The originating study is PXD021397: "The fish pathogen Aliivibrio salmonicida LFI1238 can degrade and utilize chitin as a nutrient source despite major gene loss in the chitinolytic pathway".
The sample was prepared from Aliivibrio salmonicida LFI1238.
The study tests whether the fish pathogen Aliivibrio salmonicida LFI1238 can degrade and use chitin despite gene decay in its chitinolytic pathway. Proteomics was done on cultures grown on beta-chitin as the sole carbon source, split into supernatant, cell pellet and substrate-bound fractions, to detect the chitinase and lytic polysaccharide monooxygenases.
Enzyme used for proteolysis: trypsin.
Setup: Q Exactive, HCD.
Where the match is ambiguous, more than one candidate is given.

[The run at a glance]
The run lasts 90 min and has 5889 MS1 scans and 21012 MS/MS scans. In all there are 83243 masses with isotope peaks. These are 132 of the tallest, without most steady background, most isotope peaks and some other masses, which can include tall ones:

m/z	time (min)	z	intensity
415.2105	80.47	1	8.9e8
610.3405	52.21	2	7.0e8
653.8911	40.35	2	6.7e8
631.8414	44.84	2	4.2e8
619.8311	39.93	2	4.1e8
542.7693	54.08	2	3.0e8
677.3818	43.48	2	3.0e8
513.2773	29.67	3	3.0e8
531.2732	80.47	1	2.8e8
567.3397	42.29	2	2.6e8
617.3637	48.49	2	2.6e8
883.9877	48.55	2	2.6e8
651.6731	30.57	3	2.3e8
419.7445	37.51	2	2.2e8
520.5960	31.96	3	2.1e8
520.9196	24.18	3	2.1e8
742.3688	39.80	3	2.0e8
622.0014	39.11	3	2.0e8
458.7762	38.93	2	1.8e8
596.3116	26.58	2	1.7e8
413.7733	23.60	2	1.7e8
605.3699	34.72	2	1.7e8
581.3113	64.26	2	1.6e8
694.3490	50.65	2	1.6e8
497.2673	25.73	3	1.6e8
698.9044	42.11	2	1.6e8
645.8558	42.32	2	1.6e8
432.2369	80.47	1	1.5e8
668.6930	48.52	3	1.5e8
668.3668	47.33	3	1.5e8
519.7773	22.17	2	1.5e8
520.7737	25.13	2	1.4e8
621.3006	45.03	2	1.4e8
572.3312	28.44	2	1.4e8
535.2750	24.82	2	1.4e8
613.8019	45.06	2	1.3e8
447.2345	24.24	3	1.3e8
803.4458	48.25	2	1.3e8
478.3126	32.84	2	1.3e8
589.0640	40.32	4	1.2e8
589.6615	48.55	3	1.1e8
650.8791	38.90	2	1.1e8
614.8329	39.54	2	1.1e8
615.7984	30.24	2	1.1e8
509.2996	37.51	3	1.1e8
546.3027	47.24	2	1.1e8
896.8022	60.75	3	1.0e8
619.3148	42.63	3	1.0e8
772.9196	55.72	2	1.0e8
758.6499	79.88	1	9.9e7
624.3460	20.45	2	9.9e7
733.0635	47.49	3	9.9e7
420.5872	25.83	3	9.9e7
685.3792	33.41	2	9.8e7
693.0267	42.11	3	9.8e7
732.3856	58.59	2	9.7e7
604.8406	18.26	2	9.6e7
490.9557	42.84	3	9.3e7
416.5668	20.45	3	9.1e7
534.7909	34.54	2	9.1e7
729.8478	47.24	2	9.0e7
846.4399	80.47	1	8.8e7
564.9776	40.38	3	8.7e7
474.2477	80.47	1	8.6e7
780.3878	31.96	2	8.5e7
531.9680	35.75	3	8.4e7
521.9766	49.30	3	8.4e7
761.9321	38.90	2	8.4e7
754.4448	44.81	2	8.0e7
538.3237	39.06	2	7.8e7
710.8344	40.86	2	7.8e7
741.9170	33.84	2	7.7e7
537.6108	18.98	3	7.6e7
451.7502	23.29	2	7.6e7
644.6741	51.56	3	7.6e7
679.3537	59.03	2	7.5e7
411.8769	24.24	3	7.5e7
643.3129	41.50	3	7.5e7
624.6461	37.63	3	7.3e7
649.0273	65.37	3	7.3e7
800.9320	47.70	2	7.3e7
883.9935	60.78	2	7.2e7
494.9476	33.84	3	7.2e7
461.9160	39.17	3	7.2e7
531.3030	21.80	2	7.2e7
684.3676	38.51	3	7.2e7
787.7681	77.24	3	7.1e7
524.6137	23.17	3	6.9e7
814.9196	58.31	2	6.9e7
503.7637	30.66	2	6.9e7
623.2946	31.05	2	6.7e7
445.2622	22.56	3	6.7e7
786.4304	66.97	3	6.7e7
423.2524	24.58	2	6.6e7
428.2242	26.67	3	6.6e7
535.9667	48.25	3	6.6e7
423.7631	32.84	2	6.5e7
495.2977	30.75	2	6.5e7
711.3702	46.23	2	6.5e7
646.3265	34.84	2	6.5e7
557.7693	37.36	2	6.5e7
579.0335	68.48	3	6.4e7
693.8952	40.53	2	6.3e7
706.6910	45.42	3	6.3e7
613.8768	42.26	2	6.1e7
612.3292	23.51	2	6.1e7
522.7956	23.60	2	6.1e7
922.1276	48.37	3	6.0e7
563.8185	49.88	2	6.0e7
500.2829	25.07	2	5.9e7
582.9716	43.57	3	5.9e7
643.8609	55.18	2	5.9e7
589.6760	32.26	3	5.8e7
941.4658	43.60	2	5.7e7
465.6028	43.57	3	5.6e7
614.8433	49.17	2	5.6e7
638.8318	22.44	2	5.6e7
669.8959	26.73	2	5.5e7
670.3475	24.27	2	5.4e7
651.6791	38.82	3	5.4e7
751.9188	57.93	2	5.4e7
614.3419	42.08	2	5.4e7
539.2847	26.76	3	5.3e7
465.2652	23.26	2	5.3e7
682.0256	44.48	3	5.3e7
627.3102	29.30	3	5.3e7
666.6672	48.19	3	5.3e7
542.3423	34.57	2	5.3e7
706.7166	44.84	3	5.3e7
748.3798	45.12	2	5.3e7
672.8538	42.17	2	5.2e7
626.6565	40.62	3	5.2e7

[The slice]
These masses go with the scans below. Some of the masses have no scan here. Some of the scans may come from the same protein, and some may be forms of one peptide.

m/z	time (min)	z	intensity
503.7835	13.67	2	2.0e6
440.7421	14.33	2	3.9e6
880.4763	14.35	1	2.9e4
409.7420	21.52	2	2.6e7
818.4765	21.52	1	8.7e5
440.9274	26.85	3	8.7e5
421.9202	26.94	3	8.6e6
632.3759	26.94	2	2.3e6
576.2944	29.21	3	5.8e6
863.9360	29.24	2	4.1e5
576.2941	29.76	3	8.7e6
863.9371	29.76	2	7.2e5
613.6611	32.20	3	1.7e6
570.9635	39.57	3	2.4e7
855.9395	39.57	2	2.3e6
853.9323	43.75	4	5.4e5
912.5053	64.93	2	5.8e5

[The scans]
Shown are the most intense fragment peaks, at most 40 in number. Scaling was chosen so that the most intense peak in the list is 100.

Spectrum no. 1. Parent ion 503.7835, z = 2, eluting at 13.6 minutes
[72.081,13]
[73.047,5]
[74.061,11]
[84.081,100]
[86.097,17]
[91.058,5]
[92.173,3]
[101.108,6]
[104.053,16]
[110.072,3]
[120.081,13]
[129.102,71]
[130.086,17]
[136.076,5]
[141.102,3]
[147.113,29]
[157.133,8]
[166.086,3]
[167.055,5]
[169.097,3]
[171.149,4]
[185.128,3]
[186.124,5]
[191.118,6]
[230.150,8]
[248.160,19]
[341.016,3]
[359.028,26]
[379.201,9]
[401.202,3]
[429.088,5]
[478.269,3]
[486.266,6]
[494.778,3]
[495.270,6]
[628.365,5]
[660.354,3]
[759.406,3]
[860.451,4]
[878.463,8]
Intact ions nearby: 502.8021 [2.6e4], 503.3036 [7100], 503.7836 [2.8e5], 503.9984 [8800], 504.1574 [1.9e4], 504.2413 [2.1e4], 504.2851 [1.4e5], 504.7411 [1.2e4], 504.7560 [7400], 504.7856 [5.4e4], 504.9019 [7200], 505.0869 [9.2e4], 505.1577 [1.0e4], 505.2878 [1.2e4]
Peptide: KGTELVMTK (99%)
From: Arginine/ornithine periplasmic binding protein-dependent transporter (aotJ, B6EH61)
Interpreted peaks:
72.081: immonium V
74.061: immonium T
84.081: immonium K-17
86.097: immonium L/I
101.108: a1
104.053: immonium M
129.102: y1-18
130.086: y1-17
147.113: y1
169.097: b2-17
186.124: b2
230.150: y2-18
248.160: y2
379.201: y3
401.202: internal-GTEL
478.269: y4
494.778: precursor-18(2+)
495.270: precursor-17(2+)
628.365: b6
759.406: b7
860.451: b8
878.463: y8

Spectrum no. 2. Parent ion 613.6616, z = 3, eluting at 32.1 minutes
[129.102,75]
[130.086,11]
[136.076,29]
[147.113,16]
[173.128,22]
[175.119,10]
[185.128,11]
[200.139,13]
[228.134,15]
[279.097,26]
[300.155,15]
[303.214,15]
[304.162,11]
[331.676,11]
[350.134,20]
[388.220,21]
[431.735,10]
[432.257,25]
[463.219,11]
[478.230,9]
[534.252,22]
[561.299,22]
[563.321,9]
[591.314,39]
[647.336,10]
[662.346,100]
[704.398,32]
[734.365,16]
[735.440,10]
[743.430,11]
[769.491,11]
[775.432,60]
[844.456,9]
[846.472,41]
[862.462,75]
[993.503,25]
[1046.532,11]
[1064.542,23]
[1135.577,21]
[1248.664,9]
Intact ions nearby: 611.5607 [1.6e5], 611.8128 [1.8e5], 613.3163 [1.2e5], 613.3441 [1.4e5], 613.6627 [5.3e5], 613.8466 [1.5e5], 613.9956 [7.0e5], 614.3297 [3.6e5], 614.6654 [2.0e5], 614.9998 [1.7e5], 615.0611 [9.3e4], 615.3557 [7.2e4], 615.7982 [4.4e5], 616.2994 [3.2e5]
Peptide: KYDAIIAAMSITEERK (99%)
From: Arginine/ornithine periplasmic binding protein-dependent transporter (aotJ, B6EH61)
Interpreted peaks:
129.102: y1-18
130.086: y1-17
136.076: immonium Y
147.113: y1
185.128: internal-AI
279.097: internal-YD
300.155: internal-DAI
303.214: y2
331.676: y5(2+)
350.134: internal-YDA
388.220: b7(2+)
431.735: y7(2+)
432.257: y3
463.219: internal-YDAI
478.230: b4
561.299: y4
563.321: a5
591.314: b5
662.346: y5
704.398: b6
775.432: b7
844.456: y7-18
846.472: b8
862.462: y7
993.503: y8
1046.532: b10-18
1064.542: b10
1135.577: y10
1248.664: y11

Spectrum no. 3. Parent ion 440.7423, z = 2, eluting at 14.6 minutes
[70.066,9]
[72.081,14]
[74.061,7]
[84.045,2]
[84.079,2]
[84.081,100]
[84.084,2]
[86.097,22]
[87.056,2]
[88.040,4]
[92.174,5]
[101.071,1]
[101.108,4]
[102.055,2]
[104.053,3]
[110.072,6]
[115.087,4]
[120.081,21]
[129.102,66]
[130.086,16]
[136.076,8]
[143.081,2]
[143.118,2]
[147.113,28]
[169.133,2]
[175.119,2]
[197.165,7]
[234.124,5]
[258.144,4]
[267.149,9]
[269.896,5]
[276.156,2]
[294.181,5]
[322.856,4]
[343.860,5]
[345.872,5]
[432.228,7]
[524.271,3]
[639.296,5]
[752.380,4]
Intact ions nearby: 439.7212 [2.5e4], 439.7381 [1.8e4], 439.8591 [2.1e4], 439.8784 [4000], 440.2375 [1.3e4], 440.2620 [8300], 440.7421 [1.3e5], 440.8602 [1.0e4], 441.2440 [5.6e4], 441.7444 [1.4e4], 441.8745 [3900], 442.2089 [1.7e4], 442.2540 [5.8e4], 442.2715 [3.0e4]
Peptide: KIDFTEK (99%)
From: Arginine/ornithine periplasmic binding protein-dependent transporter (aotJ, B6EH61)
Interpreted peaks:
74.061: immonium T
84.045: immonium E-18
84.081: immonium K-17
86.097: immonium L/I
88.040: immonium D
101.108: a1
102.055: immonium E
120.081: immonium F
129.102: y1-18
130.086: y1-17
147.113: y1
258.144: y2-18
276.156: y2
432.228: precursor-17(2+)
524.271: y4
639.296: y5
752.380: y6

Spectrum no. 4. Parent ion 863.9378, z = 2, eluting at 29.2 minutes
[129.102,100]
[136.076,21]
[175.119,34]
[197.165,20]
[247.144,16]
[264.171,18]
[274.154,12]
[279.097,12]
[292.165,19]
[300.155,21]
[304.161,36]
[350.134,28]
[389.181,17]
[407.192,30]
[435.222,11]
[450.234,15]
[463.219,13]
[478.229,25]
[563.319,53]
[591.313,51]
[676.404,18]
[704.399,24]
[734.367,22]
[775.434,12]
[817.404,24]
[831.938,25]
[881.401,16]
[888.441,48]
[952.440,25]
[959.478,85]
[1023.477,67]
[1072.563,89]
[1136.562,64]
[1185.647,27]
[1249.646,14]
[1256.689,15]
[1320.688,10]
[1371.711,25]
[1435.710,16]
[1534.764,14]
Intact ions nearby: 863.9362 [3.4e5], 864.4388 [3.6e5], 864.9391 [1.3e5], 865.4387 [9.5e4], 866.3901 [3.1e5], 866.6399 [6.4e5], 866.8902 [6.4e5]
Compared with scan 2, the neutral mass is about 112.10 Da lighter. The peaks in common include that scan's b4, b5, b6 and b7. Moved by the same mass: scan 2's y8 to 881.401 (y7 here), y10 to 1023.477 (y9 here), y11 to 1136.562 (y10 here).
Peptide: KYDAIIAAM[Oxidation]SITEER (99%)
From: Arginine/ornithine periplasmic binding protein-dependent transporter (aotJ, B6EH61)
Interpreted peaks:
136.076: immonium Y
175.119: y1
264.171: a2
274.154: b2-18
279.097: internal-YD
292.165: b2
300.155: internal-DAI
304.161: y2
350.134: internal-YDA
389.181: b3-18
407.192: b3
450.234: a4
463.219: internal-YDAI
478.229: b4
563.319: a5
591.313: b5
676.404: a6
704.399: b6
734.367: y6
775.434: b7
817.404: y7-64
831.938: precursor-64(2+)
881.401: y7
888.441: y8-64
952.440: y8
959.478: y9-64
1023.477: y9
1072.563: y10-64
1136.562: y10
1185.647: y11-64
1249.646: y11
1256.689: y12-64
1320.688: y12
1371.711: y13-64
1435.710: y13
1534.764: y14-64

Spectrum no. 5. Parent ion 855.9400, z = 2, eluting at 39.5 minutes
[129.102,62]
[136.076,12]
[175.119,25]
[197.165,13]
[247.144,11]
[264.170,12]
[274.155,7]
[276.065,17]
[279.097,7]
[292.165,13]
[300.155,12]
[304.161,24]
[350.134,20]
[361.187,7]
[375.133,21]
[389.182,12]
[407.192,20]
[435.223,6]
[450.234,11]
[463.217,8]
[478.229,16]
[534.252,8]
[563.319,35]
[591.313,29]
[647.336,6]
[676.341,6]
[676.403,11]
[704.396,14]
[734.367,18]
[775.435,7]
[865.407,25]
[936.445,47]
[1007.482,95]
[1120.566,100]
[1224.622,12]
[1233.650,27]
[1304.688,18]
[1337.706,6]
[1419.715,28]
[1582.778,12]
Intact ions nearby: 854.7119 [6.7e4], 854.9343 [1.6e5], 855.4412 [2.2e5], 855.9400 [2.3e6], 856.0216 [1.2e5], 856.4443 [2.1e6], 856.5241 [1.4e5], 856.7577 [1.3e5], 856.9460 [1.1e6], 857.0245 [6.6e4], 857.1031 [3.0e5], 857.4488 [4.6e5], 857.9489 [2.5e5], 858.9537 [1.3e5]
Against scan 4, the neutral mass is about 16.00 Da lighter. The peaks in common include that scan's b3, b4, b5, b6, b7, y1, y2 and y6. Moved by the same mass: that scan's y7 to 865.407, y8 to 936.445, y9 to 1007.482, y10 to 1120.566, y11 to 1233.650.
Peptide: KYDAIIAAMSITEER (99%)
From: Arginine/ornithine periplasmic binding protein-dependent transporter (aotJ, B6EH61)
Interpreted peaks:
136.076: immonium Y
175.119: y1
264.170: a2
274.155: b2-18
279.097: internal-YD
292.165: b2
300.155: internal-DAI
304.161: y2
350.134: internal-YDA
389.182: b3-18
407.192: b3
450.234: a4
463.217: internal-YDAI
478.229: b4
534.252: y4
563.319: a5
591.313: b5
647.336: y5
676.403: a6
704.396: b6
734.367: y6
775.435: b7
865.407: y7
936.445: y8
1007.482: y9
1120.566: y10
1233.650: y11
1304.688: y12
1419.715: y13
1582.778: y14

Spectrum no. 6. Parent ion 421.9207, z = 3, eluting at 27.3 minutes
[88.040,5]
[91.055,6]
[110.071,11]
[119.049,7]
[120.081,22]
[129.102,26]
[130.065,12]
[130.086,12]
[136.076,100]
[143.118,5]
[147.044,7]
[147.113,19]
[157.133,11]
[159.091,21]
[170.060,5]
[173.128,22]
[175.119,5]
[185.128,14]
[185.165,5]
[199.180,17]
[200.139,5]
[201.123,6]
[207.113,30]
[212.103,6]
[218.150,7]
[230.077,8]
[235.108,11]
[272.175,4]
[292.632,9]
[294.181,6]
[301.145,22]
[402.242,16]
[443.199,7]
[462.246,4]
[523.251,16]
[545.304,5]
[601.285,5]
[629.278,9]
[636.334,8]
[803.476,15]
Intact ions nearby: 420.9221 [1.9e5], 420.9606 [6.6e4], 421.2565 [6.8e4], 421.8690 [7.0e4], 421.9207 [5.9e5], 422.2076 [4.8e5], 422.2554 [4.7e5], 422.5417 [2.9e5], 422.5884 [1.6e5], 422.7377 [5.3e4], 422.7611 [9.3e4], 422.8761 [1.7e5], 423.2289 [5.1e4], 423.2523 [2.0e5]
Peptide: YALIPNKFVAK (90%)
From: Arginine/ornithine periplasmic binding protein-dependent transporter (aotJ, B6EH61)
Interpreted peaks:
120.081: immonium F
129.102: y1-18
130.086: y1-17
136.076: immonium Y
147.113: y1
157.133: internal-AL-28
185.128: internal-AL
200.139: y2-18
201.123: y2-17
207.113: a2
212.103: internal-PN
218.150: y2
235.108: b2
402.242: y7(2+)
803.476: y7
Probable second peptide in the scan: DRNGWIDNFK [z=3] - y2 294.181, b4 443.199, y4 523.251, b5 629.278, y5 636.334

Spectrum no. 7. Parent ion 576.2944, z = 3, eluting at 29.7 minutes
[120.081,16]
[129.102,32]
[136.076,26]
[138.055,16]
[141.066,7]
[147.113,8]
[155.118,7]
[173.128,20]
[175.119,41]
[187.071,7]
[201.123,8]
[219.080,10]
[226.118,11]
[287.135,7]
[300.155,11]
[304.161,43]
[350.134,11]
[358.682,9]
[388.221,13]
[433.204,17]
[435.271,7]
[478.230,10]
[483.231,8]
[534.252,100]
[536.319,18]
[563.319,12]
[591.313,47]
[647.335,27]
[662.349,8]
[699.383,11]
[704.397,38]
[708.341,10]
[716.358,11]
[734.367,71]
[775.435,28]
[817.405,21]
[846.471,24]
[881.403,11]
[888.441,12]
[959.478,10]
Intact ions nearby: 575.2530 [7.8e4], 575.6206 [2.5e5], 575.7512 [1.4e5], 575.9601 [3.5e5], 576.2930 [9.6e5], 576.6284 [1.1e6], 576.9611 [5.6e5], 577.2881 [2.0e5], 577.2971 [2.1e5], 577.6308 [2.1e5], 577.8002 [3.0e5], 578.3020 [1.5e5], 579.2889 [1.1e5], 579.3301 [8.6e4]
The same neutral mass as scan 4, in a different charge state and at about the same time. The peaks in common include scan 4's b4, b5, b6, b7, y1, y2, y6 and y7.
Peptide: KYDAIIAAM[Oxidation]SITEER (99%)
From: Arginine/ornithine periplasmic binding protein-dependent transporter (aotJ, B6EH61)
Interpreted peaks:
136.076: immonium Y
173.128: internal-SI-28
175.119: y1
187.071: internal-DA
201.123: internal-SI
219.080: internal-AM[Oxidation]
287.135: y2-17
300.155: internal-DAI
304.161: y2
350.134: internal-YDA
358.682: y6-18(2+)
388.221: b7(2+)
433.204: y3
478.230: b4
534.252: y4
563.319: a5
591.313: b5
647.335: y5
704.397: b6
716.358: y6-18
734.367: y6
775.435: b7
817.405: y7-64
846.471: b8
881.403: y7
888.441: y8-64
959.478: y9-64

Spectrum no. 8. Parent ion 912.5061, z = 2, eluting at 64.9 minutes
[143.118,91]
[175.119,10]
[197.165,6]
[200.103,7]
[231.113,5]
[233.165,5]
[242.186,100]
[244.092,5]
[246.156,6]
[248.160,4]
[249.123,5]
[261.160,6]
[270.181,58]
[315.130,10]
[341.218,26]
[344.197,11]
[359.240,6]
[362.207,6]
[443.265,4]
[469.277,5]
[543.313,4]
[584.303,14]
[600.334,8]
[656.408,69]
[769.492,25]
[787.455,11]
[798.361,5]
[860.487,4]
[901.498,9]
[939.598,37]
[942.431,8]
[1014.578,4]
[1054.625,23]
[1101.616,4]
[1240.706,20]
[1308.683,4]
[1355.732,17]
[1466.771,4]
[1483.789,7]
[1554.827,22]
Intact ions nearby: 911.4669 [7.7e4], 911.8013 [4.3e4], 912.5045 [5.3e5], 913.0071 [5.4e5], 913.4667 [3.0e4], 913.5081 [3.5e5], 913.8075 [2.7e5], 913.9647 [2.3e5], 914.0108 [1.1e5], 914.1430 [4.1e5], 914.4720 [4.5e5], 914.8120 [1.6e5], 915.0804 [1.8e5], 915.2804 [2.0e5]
Peptide: [Carbamidomethyl]-IVAQDWDGIIPSLLAR (70%)
From: Arginine/ornithine periplasmic binding protein-dependent transporter (aotJ, B6EH61), if the peptide is right
Interpreted peaks:
143.118: a1
175.119: y1
200.103: internal-AQ
242.186: a2
244.092: internal-QD
246.156: y2
270.181: b2
315.130: internal-AQD
341.218: b3
359.240: y3
469.277: b4
584.303: b5
656.408: y6
769.492: y7
939.598: y9
942.431: b8
1054.625: y10
1240.706: y11
1355.732: y12
1466.771: y13-17
1483.789: y13
1554.827: y14

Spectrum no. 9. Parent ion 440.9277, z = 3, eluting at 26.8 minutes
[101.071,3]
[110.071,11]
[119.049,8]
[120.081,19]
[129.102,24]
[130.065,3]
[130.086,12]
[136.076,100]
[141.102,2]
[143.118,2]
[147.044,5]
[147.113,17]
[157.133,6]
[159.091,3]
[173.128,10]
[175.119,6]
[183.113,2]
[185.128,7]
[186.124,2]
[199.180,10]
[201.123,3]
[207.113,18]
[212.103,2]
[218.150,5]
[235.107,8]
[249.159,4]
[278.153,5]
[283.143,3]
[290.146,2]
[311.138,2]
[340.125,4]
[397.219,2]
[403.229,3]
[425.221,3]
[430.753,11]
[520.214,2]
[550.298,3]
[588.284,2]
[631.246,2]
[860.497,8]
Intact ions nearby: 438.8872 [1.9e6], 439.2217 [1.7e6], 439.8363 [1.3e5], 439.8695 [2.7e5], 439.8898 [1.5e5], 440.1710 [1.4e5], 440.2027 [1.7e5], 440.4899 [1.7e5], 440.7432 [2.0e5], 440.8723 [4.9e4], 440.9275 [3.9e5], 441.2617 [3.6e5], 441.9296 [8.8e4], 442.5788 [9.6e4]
Peptide: YALIPNK[Carbamidomethyl]FVAK (35%)
From: Arginine/ornithine periplasmic binding protein-dependent transporter (aotJ, B6EH61), if the peptide is right
Interpreted peaks:
120.081: immonium F
129.102: y1-18
130.086: y1-17
136.076: immonium Y
147.113: y1
157.133: internal-AL-28
185.128: internal-AL
201.123: y2-17
207.113: a2
212.103: internal-PN
218.150: y2
235.107: b2
397.219: internal-PNK[Carbamidomethyl]
430.753: y7(2+)
860.497: y7

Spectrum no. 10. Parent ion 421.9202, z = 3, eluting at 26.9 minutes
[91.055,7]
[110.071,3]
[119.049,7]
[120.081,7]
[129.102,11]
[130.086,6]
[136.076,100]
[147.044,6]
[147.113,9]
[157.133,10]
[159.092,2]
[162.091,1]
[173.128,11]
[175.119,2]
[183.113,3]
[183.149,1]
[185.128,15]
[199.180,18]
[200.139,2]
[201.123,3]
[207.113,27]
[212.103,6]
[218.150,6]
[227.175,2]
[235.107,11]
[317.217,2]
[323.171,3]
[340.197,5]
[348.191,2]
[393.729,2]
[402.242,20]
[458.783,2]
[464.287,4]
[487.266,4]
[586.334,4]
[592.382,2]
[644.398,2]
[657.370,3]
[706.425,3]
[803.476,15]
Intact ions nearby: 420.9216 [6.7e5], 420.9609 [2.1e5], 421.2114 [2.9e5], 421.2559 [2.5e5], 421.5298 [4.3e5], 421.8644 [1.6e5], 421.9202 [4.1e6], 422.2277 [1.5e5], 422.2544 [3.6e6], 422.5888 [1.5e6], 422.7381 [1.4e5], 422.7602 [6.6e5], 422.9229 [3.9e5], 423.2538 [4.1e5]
Same precursor as scan 6 and at about the same time. Recurring here: scan 6's b2, y1, y2, y7 and y7(2+).
Peptide: YALIPNKFVAK (99%)
From: Arginine/ornithine periplasmic binding protein-dependent transporter (aotJ, B6EH61)
Interpreted peaks:
120.081: immonium F
129.102: y1-18
130.086: y1-17
136.076: immonium Y
147.113: y1
157.133: internal-AL-28
185.128: internal-AL
199.180: internal-LI-28
200.139: y2-18
201.123: y2-17
207.113: a2
212.103: internal-PN
218.150: y2
227.175: internal-LI
235.107: b2
317.217: y3
340.197: internal-PNK
348.191: b3
393.729: y7-17(2+)
402.242: y7(2+)
458.783: y8(2+)
464.287: y4
487.266: internal-PNKF
586.334: internal-PNKFV
592.382: y5
657.370: internal-PNKFVA
706.425: y6
803.476: y7

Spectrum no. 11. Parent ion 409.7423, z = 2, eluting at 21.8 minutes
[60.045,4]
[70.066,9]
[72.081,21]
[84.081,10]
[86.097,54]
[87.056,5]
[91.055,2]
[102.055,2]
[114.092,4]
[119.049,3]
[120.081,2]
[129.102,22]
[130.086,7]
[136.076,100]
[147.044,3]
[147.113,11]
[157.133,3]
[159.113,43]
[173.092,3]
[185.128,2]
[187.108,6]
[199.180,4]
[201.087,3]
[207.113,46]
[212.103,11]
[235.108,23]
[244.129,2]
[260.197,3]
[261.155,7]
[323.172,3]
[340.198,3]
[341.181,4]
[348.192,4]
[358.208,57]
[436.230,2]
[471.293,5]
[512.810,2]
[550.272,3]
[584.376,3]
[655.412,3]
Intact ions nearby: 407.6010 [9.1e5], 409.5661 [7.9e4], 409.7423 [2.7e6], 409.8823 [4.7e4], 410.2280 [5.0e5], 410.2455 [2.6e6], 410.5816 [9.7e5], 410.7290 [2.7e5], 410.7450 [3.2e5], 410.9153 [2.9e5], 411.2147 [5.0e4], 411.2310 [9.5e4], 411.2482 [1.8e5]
Compared with scan 10, this peptide measures about 445.27 Da lighter. The peaks in common include that scan's b2, b3 and y1. Moved by the same mass: that scan's y6 to 261.155 (y2 here), y7 to 358.208 (y3 here).
Peptide: YALIPNK (99%)
From: Arginine/ornithine periplasmic binding protein-dependent transporter (aotJ, B6EH61)
Interpreted peaks:
70.066: immonium P
84.081: immonium K-17
86.097: immonium L/I
87.056: immonium N
129.102: y1-18
130.086: y1-17
136.076: immonium Y
147.113: y1
157.133: internal-AL-28
185.128: internal-AL
207.113: a2
212.103: internal-PN
235.108: b2
244.129: y2-17
261.155: y2
340.198: y3-18
341.181: y3-17
348.192: b3
358.208: y3
471.293: y4
584.376: y5
655.412: y6

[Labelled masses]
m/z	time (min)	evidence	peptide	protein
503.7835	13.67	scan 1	KGTELVMTK	aotJ
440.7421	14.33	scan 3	KIDFTEK	aotJ
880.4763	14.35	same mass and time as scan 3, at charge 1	KIDFTEK	aotJ
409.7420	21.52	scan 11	YALIPNK	aotJ
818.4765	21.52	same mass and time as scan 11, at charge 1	YALIPNK	aotJ
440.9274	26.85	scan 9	YALIPNK[Carbamidomethyl]FVAK (only a guess)	aotJ, if the peptide is right
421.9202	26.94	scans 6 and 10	YALIPNKFVAK	aotJ
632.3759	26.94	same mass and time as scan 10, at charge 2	YALIPNKFVAK	aotJ
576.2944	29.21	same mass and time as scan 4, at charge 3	KYDAIIAAM[Oxidation]SITEER	aotJ
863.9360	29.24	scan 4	KYDAIIAAM[Oxidation]SITEER	aotJ
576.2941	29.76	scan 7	KYDAIIAAM[Oxidation]SITEER	aotJ
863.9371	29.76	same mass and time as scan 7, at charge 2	KYDAIIAAM[Oxidation]SITEER	aotJ
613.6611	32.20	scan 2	KYDAIIAAMSITEERK	aotJ
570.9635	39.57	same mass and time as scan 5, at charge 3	KYDAIIAAMSITEER	aotJ
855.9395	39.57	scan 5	KYDAIIAAMSITEER	aotJ
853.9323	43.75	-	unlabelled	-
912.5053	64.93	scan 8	[Carbamidomethyl]-IVAQDWDGIIPSLLAR (uncertain)	aotJ, if the peptide is right

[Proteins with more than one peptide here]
- Scans 1, 2, 3, 4, 5, 6, 7, 10 and 11: 6 peptides of Arginine/ornithine periplasmic binding protein-dependent transporter (aotJ, B6EH61). These scans cover residues 84-99 and 101-127 of its 258 residues. Scans 8 and 9 may belong here too.